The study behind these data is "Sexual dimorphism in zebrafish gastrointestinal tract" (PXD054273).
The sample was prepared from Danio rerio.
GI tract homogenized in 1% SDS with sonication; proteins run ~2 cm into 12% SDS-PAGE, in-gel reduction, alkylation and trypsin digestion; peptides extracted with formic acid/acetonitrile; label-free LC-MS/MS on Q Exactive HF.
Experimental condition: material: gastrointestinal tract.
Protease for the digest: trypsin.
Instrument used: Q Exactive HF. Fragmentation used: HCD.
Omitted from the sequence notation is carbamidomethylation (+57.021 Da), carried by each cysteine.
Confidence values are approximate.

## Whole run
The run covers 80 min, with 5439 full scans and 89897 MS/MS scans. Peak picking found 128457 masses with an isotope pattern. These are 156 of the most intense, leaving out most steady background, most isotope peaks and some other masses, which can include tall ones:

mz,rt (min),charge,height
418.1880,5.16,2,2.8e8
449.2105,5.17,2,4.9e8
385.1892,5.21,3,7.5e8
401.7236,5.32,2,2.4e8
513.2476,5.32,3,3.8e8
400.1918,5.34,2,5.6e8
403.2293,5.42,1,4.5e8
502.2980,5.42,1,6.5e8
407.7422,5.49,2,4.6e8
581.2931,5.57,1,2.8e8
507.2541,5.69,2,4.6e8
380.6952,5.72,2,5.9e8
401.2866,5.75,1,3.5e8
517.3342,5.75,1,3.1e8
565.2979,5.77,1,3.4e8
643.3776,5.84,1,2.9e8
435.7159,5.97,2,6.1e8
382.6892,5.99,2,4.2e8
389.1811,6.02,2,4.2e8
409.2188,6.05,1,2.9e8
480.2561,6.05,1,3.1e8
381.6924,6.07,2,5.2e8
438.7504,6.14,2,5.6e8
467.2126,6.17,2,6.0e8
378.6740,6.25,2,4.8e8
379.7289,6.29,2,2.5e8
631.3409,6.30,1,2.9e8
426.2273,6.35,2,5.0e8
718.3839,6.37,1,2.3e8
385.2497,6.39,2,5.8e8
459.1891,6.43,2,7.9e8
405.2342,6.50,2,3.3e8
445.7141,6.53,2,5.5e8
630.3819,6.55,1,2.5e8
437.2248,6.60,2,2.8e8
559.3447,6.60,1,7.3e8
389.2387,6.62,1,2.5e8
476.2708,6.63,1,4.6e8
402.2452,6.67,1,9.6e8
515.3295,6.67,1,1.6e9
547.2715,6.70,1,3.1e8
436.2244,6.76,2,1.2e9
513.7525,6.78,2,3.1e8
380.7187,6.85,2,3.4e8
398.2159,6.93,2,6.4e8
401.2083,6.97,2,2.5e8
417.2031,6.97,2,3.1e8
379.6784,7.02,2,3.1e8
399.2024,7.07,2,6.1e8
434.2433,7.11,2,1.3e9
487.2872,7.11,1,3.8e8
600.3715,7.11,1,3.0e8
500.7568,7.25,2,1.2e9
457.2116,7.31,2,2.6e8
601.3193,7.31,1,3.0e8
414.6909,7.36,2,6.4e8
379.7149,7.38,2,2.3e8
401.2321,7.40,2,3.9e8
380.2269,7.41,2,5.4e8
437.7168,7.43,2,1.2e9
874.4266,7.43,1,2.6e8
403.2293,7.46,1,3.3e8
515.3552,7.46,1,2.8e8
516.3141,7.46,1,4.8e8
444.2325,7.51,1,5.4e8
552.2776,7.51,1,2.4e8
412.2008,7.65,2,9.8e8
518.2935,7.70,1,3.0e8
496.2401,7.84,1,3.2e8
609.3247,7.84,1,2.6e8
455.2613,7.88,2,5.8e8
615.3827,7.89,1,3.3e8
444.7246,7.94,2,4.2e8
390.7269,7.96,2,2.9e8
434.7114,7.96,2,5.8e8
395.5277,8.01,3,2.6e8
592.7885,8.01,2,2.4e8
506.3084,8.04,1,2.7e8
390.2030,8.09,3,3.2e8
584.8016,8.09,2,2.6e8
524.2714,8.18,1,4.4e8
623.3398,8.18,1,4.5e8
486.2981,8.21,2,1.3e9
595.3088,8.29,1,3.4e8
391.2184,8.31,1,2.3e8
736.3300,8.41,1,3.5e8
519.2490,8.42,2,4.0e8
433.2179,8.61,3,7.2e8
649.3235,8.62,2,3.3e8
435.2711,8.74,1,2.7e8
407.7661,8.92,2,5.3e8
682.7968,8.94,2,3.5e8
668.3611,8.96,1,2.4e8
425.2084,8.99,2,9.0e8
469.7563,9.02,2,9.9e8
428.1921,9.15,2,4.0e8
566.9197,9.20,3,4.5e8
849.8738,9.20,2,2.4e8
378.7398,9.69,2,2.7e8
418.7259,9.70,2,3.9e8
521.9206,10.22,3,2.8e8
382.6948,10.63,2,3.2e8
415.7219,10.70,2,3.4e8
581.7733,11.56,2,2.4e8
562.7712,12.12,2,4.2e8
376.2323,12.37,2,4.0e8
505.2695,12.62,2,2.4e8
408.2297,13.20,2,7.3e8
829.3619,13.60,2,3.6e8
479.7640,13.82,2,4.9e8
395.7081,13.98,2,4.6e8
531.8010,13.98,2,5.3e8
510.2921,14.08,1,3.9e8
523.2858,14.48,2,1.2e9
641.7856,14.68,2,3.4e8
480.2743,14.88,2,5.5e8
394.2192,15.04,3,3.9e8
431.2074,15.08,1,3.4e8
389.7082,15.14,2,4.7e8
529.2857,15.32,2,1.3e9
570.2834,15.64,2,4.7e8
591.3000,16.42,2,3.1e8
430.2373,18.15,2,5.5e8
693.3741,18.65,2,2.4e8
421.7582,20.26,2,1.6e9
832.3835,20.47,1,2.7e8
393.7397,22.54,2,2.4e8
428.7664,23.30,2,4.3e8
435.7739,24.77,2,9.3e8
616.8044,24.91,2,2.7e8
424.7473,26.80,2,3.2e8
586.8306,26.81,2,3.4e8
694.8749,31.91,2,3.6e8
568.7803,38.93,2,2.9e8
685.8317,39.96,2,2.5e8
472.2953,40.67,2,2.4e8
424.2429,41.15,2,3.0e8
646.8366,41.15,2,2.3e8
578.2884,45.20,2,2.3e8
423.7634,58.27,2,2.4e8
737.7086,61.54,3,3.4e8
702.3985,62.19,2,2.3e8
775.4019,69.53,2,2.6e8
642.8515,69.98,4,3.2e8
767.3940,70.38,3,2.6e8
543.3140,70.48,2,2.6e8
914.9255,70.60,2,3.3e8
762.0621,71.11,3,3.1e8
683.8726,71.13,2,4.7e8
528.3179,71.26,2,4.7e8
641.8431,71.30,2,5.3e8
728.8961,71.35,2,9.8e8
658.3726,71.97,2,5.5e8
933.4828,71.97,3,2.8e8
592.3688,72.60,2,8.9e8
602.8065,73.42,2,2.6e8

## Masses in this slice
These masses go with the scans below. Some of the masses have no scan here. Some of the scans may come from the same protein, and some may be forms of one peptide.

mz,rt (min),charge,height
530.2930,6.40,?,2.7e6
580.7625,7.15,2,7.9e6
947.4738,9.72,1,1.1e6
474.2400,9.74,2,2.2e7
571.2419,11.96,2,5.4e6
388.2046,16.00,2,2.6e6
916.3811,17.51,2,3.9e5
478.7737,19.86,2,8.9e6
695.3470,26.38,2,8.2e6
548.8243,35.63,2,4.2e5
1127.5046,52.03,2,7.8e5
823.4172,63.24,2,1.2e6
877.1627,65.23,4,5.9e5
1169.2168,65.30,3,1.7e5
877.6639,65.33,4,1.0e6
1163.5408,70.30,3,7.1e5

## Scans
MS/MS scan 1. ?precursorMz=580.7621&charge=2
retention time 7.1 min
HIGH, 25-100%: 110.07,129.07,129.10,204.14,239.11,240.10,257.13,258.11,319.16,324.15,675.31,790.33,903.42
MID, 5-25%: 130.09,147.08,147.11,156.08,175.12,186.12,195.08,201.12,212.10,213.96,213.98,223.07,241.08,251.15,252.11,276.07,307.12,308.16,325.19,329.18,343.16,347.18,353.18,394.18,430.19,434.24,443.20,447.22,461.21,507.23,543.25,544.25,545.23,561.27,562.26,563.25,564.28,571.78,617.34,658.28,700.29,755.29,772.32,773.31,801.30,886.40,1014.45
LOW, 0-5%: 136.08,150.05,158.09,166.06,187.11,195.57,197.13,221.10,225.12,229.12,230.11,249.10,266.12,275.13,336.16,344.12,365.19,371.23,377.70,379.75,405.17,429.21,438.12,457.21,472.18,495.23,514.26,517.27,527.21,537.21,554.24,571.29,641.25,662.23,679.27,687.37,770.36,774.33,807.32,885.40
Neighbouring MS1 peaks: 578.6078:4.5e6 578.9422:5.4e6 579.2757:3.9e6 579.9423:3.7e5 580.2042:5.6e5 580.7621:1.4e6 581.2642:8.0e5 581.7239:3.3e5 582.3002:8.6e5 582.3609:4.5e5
Ion assignments:
147.11	y1 +K
204.14	y2 +G
319.16	y3 +D
447.22	y4 +Q
561.27	y5 +N
675.31	y6 +N
790.33	y7 +D
903.42	y8 +L
258.11	b2 +EQ
129.10	y1-H2O
130.09	y1-NH3
186.12	y2-H2O
187.11	y2-NH3
429.21	y4-H2O
430.19	y4-NH3
658.28	y6-NH3
772.32	y7-H2O
773.31	y7-NH3
885.40	y8-H2O
886.40	y8-NH3
1014.45	y9-NH3
507.23	y9-H2O(2+)
240.10	b2-H2O
241.08	b2-NH3
353.18	b3-H2O
230.11	a2
201.12	LD-CO internal
229.12	LD internal
343.16	LDN internal
344.12	DNN internal
457.21	LDNN internal
472.18	DNNQ internal
Top hit: EQLDNNQDGK (near certain)
From: S100 calcium-binding protein U (s100u, A5WW31)

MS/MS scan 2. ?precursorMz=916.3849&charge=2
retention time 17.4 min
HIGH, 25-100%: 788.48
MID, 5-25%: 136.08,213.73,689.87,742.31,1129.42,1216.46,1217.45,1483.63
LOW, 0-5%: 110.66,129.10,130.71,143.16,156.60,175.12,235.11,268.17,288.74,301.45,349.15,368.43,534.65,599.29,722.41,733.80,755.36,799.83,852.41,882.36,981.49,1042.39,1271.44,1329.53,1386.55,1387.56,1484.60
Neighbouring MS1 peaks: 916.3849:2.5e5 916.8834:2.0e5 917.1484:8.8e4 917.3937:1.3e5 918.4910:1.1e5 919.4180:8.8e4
Ion assignments:
175.12	y1 +R
882.36	y7
1042.39	y8 +C
1129.42	y9 +S
1216.46	y10 +S
1329.53	y11 +L
1386.55	y12 +G
1483.63	y13 +P
742.31	y13(2+)
235.11	b2 +YA
349.15	b3 +N
733.80	y13-NH3(2+)
599.29	b6-NH3
268.17	PGL internal
136.08	imm Y
1387.56	y12 M+1
Top hit: YANPGLSSCSCCQATR (very likely)
From: Mucin-5B (muc2.1, A0AC58IXE6)

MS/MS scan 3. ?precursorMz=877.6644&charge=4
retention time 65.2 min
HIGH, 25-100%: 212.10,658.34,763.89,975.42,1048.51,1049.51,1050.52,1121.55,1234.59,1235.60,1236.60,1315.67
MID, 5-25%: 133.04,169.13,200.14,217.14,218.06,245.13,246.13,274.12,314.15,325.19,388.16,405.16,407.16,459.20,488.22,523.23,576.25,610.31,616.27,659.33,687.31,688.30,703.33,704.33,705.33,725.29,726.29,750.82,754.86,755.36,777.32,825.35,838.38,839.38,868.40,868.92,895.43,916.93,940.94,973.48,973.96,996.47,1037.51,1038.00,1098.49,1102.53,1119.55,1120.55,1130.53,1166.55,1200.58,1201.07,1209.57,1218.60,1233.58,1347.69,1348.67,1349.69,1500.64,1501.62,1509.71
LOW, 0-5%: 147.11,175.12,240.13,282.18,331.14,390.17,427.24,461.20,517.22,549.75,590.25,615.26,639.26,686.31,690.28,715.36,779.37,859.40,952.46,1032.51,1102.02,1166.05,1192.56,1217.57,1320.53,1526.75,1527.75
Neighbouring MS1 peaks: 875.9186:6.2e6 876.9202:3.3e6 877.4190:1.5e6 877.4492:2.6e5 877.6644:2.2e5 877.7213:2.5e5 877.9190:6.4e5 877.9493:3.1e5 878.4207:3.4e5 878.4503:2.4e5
Ion assignments:
147.11	y1 +K
576.25	y5
690.28	y6 +N
777.32	y7 +S
975.42	y9 +PT
488.22	y9(2+)
388.16	b3 +CVQ
1098.49	b9
549.75	b9(2+)
916.93	b16(2+)
973.48	b17(2+) +L
1037.51	b18(2+) +Q
1102.02	b19(2+) +E
1130.53	b20(2+) +G
1166.05	b21(2+) +A
1209.57	b22(2+) +S
1200.58	b22-H2O(2+)
1201.07	b22-NH3(2+)
133.04	a1
1166.55	b21(2+) M+1
Top hit: CVQTHCVVNIDGVNHVLQEGASLPTSNPGCDK with an M+2 precursor (very likely)
From: Mucin-5B (muc2.1, A0AC58IXE6)

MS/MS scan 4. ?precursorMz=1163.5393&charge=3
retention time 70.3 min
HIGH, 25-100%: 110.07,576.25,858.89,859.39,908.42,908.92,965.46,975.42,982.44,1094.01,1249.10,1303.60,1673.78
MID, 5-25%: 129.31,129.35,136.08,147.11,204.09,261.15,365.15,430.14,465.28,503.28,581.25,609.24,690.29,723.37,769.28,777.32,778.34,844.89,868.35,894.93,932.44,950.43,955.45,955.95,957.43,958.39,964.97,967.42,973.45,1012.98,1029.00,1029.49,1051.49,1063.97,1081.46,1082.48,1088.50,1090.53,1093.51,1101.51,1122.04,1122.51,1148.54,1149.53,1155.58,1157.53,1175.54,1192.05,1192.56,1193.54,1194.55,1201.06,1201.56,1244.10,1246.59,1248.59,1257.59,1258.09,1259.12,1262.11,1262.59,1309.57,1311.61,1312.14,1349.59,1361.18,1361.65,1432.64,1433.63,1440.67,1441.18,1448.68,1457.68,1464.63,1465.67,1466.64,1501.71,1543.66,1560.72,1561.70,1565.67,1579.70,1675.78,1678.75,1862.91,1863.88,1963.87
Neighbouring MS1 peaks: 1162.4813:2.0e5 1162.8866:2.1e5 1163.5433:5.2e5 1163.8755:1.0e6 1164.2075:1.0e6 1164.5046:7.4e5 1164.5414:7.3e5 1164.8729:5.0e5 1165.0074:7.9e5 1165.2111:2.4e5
Ion assignments:
147.11	y1 +K
576.25	y5
690.29	y6 +N
777.32	y7 +S
975.42	y9 +PT
1088.50	y10 +L
1175.54	y11 +S
1246.59	y12 +A
1303.60	y13 +G
1432.64	y14 +E
1560.72	y15 +Q
1673.78	y16 +L
955.45	y18(2+) +HV
1090.53	y21(2+) +GVN
1440.67	y27(2+)
609.24	b5
769.28	b6 +C
868.35	b7 +V
967.42	b8 +V
1081.46	b9 +N
1194.55	b10 +I
1309.57	b11 +D
1465.67	b13 +GV
1579.70	b14 +N
858.89	b15(2+) +H
908.42	b16(2+) +V
964.97	b17(2+) +L
1029.00	b18(2+) +Q
1093.51	b19(2+) +E
1157.53	b21(2+) +GA
1201.06	b22(2+) +S
1257.59	b23(2+) +L
958.39	y9-NH3
1543.66	y15-NH3
1561.70	b14-H2O
955.95	b17-H2O(2+)
1148.54	b21-H2O(2+)
1192.05	b22-H2O(2+)
1192.56	b22-NH3(2+)
1248.59	b23-H2O(2+)
1249.10	b23-NH3(2+)
1448.68	b27-NH3(2+)
581.25	a5
430.14	PGCD internal
110.07	imm H
859.39	b15(2+) M+1
908.92	b16(2+) M+1
965.46	b17(2+) M+1
1029.49	b18(2+) M+1
1094.01	b19(2+) M+1
1201.56	b22(2+) M+1
1258.09	b23(2+) M+1
1441.18	y27(2+) M+1
Top hit: CVQ[Ammonia-loss]THCVVNIDGVNHVLQEGASLPTSNPGCDK (likely)
From: Mucin-5B (muc2.1, A0AC58IXE6), if the peptide is right

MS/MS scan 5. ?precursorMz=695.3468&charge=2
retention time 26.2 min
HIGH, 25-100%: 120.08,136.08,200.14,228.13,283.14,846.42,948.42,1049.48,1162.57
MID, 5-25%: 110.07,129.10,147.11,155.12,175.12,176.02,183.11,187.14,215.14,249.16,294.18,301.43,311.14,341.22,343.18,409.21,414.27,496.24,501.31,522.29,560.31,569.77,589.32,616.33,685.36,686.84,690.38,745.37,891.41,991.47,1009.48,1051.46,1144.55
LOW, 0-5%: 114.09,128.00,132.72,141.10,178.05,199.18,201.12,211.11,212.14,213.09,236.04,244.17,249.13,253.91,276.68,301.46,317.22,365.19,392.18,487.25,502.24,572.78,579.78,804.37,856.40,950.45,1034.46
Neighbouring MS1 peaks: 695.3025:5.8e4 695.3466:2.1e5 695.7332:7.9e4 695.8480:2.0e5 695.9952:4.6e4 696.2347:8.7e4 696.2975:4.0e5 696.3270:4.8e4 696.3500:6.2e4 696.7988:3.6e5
Ion assignments:
147.11	y1 +K
317.22	y3 +AV
560.31	y5 +NE
804.37	y7 +ED
891.41	y8 +S
948.42	y9 +G
1049.48	y10 +T
1162.57	y11 +L
228.13	b2 +NI
341.22	b3 +L
129.10	y1-H2O
1144.55	y11-H2O
572.78	y11-H2O(2+)
211.11	b2-NH3
200.14	a2
686.84	precursor-NH3(2+)
Top hit: NILTGSEDNEAVK (near certain)
From: S100 calcium-binding protein U (s100u, A5WW31)

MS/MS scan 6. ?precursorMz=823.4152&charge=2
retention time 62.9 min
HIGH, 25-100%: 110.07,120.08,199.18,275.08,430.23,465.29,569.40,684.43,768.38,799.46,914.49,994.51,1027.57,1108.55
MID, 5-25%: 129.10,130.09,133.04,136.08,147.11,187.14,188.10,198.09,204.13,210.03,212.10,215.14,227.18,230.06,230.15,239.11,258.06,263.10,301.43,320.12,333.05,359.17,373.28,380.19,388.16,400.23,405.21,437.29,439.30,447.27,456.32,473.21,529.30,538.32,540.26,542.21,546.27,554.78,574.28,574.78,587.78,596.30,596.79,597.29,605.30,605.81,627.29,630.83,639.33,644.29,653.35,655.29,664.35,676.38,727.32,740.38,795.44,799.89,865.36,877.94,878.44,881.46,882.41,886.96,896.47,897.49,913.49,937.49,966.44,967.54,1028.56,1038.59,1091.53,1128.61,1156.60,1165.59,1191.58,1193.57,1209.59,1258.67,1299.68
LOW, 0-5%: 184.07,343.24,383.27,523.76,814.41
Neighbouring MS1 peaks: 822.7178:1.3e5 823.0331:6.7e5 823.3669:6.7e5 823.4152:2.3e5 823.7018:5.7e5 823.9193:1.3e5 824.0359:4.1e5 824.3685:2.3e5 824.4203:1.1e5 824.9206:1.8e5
Ion assignments:
147.11	y1 +K
204.13	y2 +G
430.23	y4 +PE
529.30	y5 +V
967.54	y9
1038.59	y10 +A
1258.67	y12 +GY
275.08	b2 +CN
388.16	b3 +I
129.10	y1-H2O
130.09	y1-NH3
740.38	y7-NH3
258.06	b2-NH3
133.04	a1
814.41	precursor-H2O(2+)
136.08	imm Y
Top hit: CNIGYAPILDVPEGK (very likely)
From: Mucin-5B (muc2.1, A0AC58IXE6)

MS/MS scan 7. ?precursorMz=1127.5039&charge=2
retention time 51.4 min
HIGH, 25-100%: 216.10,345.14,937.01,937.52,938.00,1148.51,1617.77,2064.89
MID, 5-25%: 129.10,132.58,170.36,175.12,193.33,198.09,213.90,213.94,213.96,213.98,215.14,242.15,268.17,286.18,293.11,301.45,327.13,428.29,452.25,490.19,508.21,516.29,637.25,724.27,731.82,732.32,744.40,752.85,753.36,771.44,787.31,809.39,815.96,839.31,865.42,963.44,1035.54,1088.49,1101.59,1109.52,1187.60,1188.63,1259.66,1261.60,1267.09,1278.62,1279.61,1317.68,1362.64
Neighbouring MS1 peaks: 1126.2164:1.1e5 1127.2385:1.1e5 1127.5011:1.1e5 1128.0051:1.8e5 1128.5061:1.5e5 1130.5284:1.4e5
Ion assignments:
724.27	y5
839.31	y6 +D
1148.51	y9 +PVI
1261.60	y10 +I
1362.64	y11 +T
1617.77	y14 +PGT
809.39	y14(2+)
216.10	b2 +NT
345.14	b3 +E
508.21	b4 +Y
637.25	b5 +E
129.10	y1-H2O
198.09	b2-H2O
327.13	b3-H2O
490.19	b4-H2O
1088.49	b10-H2O
Top hit: NTEYEPGTTIPVIDCQECK (near certain)
From: Mucin-5B (muc2.1, A0AC58IXE6)

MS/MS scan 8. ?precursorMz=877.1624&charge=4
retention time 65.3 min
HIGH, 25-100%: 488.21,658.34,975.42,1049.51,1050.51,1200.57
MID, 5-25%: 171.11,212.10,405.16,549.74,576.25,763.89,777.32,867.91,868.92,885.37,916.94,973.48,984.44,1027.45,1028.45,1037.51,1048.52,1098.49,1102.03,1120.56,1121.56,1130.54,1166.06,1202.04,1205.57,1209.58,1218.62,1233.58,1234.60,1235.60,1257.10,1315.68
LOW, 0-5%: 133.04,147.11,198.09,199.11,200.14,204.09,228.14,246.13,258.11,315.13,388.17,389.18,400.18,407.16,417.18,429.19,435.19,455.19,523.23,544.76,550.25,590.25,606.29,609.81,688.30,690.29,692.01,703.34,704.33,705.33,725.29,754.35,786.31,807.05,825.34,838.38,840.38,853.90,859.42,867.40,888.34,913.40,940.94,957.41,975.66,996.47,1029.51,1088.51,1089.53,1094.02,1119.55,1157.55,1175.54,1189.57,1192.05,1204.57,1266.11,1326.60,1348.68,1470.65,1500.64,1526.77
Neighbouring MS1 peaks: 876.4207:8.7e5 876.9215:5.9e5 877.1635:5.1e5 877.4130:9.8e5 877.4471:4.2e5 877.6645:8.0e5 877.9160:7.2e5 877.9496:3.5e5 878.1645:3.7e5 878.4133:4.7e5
Ion assignments:
147.11	y1 +K
576.25	y5
690.29	y6 +N
777.32	y7 +S
975.42	y9 +PT
488.21	y9(2+)
1088.51	y10 +L
544.76	y10(2+)
1175.54	y11 +S
1204.57	y23(2+)
388.17	b3 +CVQ
786.31	b6 +THC
885.37	b7 +V
984.44	b8 +V
1098.49	b9 +N
549.74	b9(2+)
606.29	b10(2+) +I
1326.60	b11 +D
867.40	b15(2+)
916.94	b16(2+) +V
973.48	b17(2+) +L
1037.51	b18(2+) +Q
692.01	b18(3+)
1102.03	b19(2+) +E
1130.54	b20(2+) +G
1166.06	b21(2+) +A
1209.58	b22(2+) +S
1266.11	b23(2+) +L
957.41	y9-H2O
1200.57	b22-H2O(2+)
1257.10	b23-H2O(2+)
133.04	a1
171.11	PT-CO internal
199.11	PT internal
200.14	VQ-CO internal
212.10	NP internal
228.14	VQ internal
258.11	QE internal
867.91	b15(2+) M+1
Top hit: CVQTHCVVNIDGVNHVLQEGASLPTSNPGCDK (near certain)
From: Mucin-5B (muc2.1, A0AC58IXE6)

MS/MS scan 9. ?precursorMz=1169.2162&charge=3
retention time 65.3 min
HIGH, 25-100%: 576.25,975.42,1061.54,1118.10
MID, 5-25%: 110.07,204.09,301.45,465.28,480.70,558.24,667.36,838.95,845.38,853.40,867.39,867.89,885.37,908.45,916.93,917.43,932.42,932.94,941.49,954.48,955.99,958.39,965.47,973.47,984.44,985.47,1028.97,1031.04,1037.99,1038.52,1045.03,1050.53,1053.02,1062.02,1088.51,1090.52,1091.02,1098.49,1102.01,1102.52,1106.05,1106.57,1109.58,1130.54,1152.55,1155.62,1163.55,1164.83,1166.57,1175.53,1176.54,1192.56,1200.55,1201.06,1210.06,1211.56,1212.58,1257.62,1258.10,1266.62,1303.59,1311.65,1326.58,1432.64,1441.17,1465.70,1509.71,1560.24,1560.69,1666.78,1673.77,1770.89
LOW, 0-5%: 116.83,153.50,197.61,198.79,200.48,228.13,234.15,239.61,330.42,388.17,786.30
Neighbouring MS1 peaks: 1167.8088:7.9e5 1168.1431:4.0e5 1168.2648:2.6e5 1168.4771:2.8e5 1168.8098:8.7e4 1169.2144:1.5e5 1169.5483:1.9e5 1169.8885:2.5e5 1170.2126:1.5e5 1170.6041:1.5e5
The same neutral mass as scan 8, in a different charge state and at about the same time. The peaks in common include scan 8's b16(2+), b17(2+), b19(2+), b20(2+), y5, y9, y10 and y11.
Ion assignments:
576.25	y5
975.42	y9
1088.51	y10 +L
1175.53	y11 +S
1303.59	y13 +GA
1432.64	y14 +E
1560.69	y15 +Q
1673.77	y16 +L
1062.02	y20(2+)
1090.52	y21(2+) +G
388.17	b3 +CVQ
786.30	b6 +THC
885.37	b7 +V
984.44	b8 +V
1098.49	b9 +N
1211.56	b10 +I
1326.58	b11 +D
867.39	b15(2+)
916.93	b16(2+) +V
973.47	b17(2+) +L
1102.01	b19(2+) +QE
1130.54	b20(2+) +G
1465.70	b27(2+)
558.24	y5-H2O
958.39	y9-NH3
1053.02	y20-H2O(2+)
1028.97	b18-NH3(2+)
1200.55	b22-H2O(2+)
1201.06	b22-NH3(2+)
1257.62	b23-NH3(2+)
1163.55	precursor-NH3(3+)
110.07	imm H
867.89	b15(2+) M+1
917.43	b16(2+) M+1
1091.02	y21(2+) M+1
1102.52	b19(2+) M+1
1176.54	y11 M+1
Top hit: CVQTHCVVNIDGVNHVLQEGASLPTSNPGCDK (near certain)
From: Mucin-5B (muc2.1, A0AC58IXE6)

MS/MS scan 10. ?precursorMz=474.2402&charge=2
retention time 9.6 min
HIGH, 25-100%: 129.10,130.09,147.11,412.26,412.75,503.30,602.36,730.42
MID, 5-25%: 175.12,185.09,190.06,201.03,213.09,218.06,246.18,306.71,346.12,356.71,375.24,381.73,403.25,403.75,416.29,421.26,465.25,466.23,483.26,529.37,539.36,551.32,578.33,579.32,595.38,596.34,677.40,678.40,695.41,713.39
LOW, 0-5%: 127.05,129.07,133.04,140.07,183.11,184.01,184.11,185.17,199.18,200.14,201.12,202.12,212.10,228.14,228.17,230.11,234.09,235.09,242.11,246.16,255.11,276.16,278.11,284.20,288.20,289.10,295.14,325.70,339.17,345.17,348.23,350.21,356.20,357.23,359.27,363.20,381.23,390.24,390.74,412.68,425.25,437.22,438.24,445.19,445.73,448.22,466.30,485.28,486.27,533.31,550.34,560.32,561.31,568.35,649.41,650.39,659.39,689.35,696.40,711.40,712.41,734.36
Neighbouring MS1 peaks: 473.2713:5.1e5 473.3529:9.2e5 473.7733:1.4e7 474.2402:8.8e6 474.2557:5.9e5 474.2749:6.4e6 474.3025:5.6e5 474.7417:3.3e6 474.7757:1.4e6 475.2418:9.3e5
Ion assignments:
175.12	y1 +R
288.20	y2 +I
375.24	y3 +S
503.30	y4 +Q
602.36	y5 +V
730.42	y6 +Q
445.73	y7(2+) +C
218.06	b2 +GC
346.12	b3 +Q
445.19	b4 +V
485.28	y4-H2O
486.27	y4-NH3
712.41	y6-H2O
356.71	y6-H2O(2+)
437.22	y7-NH3(2+)
190.06	a2
133.04	imm C(cam)
Top hit: GCQVQSIR (near certain)
From: Mucin-5B (muc2.1, A0AC58IXE6)

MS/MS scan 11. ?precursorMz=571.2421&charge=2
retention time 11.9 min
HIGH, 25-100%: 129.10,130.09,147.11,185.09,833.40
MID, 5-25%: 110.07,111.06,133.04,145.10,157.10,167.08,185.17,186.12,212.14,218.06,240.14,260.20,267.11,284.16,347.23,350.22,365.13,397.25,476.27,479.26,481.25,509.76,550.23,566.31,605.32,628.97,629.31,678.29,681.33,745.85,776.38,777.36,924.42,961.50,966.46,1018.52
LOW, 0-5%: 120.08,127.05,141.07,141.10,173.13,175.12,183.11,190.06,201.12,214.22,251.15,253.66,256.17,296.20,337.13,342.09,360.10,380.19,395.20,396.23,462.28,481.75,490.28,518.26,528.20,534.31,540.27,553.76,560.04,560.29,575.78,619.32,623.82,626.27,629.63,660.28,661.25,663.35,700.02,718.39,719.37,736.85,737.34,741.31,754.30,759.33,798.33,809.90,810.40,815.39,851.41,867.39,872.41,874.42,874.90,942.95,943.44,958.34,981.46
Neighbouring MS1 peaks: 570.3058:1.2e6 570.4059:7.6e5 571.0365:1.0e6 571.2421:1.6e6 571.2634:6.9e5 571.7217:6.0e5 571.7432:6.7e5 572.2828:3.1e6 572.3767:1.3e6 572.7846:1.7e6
Ion assignments:
147.11	y1 +K
550.23	y4 +CNE
678.29	y5 +Q
777.36	y6 +V
924.42	y7 +F
981.46	y8 +G
218.06	b2 +CG
365.13	b3 +F
129.10	y1-H2O
130.09	y1-NH3
267.11	y4-NH3(2+)
660.28	y5-H2O
661.25	y5-NH3
133.04	a1
190.06	a2
337.13	a3
120.08	imm F
Top hit: CGFVQCNEK (near certain)
From: Mucin-5B (muc2.1, A0AC58IXE6)

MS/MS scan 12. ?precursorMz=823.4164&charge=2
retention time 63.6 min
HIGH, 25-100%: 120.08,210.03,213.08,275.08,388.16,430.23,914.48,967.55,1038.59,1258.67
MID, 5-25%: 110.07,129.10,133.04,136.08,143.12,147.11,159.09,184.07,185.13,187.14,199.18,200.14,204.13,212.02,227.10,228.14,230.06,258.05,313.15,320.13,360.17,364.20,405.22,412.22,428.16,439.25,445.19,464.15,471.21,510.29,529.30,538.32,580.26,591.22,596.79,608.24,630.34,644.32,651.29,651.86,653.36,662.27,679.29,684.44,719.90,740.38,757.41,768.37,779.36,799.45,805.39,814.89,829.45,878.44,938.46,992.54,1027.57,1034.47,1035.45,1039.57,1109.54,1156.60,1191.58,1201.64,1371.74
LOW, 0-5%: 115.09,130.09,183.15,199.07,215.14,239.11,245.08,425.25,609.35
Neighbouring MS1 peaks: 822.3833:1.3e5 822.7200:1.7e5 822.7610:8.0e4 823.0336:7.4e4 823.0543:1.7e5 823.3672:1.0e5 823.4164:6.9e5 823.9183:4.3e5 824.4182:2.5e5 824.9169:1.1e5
The same precursor as scan 6. Recurring here: scan 6's b3, y1, y2, y4, y5, y9, y10 and y12.
Ion assignments:
147.11	y1 +K
204.13	y2 +G
430.23	y4 +PE
529.30	y5 +V
644.32	y6 +D
757.41	y7 +L
967.55	y9 +PI
1038.59	y10 +A
1201.64	y11 +Y
1258.67	y12 +G
1371.74	y13 +I
275.08	b2 +CN
388.16	b3 +I
445.19	b4 +G
608.24	b5 +Y
679.29	b6 +A
129.10	y1-H2O
130.09	y1-NH3
412.22	y4-H2O
740.38	y7-NH3
258.05	b2-NH3
428.16	b4-NH3
591.22	b5-NH3
662.27	b6-NH3
133.04	a1
360.17	a3
580.26	a5
651.29	a6
814.89	precursor-NH3(2+)
200.14	NI-CO internal
227.10	PE internal
228.14	NI internal
405.22	IGYA internal
439.25	PILD internal
136.08	imm Y
Top hit: CNIGYAPILDVPEGK (near certain)
From: Mucin-5B (muc2.1, A0AC58IXE6)

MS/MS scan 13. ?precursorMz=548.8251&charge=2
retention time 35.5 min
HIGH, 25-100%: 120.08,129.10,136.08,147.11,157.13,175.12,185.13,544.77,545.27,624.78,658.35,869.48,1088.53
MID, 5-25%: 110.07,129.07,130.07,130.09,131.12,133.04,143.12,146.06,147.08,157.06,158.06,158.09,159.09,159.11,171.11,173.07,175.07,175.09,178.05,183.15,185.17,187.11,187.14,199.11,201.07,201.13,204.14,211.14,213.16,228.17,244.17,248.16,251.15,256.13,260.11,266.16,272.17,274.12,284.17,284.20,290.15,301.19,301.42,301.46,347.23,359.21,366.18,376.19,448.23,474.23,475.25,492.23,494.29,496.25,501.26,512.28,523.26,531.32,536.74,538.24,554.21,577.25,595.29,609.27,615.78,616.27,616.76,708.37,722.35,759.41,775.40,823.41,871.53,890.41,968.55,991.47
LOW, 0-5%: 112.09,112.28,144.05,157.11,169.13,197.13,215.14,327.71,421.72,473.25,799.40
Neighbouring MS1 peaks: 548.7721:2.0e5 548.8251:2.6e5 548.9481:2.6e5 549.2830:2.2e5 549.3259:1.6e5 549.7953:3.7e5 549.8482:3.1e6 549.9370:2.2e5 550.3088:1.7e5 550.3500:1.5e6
Ion assignments:
147.11	y1 +K
248.16	y2 +T
347.23	y3 +V
494.29	y4 +F
869.48	y7 +FEV
968.55	y8 +V
228.17	b2 +KV
129.10	y1-H2O
130.09	y1-NH3
211.14	b2-NH3
120.08	imm F
Top hit: KVFEVFVTK (very likely)
From: SRA stem-loop-interacting RNA-binding protein (slirp, X1WCD3)
Probable second peptide in the scan: AIVICPTDEDLKDR/3 at m/z 548.95, with y1 175.12, b2 185.13, b3 284.20, y2 290.15, y6 775.40, y8 991.47, y9 1088.53

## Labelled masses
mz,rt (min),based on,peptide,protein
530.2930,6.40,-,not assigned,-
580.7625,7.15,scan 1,EQLDNNQDGK,s100u
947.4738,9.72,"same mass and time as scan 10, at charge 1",GCQVQSIR,muc2.1
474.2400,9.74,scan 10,GCQVQSIR,muc2.1
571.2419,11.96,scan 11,CGFVQCNEK,muc2.1
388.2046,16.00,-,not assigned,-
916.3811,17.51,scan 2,YANPGLSSCSCCQATR,muc2.1
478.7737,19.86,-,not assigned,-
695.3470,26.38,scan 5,NILTGSEDNEAVK,s100u
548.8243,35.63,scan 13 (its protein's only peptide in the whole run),KVFEVFVTK,slirp (rests on one peptide)
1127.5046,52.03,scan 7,NTEYEPGTTIPVIDCQECK,muc2.1
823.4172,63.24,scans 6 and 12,CNIGYAPILDVPEGK,muc2.1
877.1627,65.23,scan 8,CVQTHCVVNIDGVNHVLQEGASLPTSNPGCDK,muc2.1
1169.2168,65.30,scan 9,CVQTHCVVNIDGVNHVLQEGASLPTSNPGCDK,muc2.1
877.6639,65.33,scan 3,CVQTHCVVNIDGVNHVLQEGASLPTSNPGCDK with an M+2 precursor,muc2.1
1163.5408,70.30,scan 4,CVQ[Ammonia-loss]THCVVNIDGVNHVLQEGASLPTSNPGCDK (uncertain),"muc2.1, if the peptide is right"

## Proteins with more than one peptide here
- Scans 1 and 5: 2 peptides of S100 calcium-binding protein U (s100u, A5WW31). These scans cover residues 37-49 and 53-62 of its 240 residues.
- Scans 2, 3, 6, 7, 8, 9, 10, 11 and 12: 6 peptides of Mucin-5B (muc2.1, A0AC58IXE6). These scans cover residues 3031-3045, 3062-3080, 3096-3104, 3122-3153, 3202-3209 and 3238-3253 of its 3308 residues. Scan 4 may belong here too.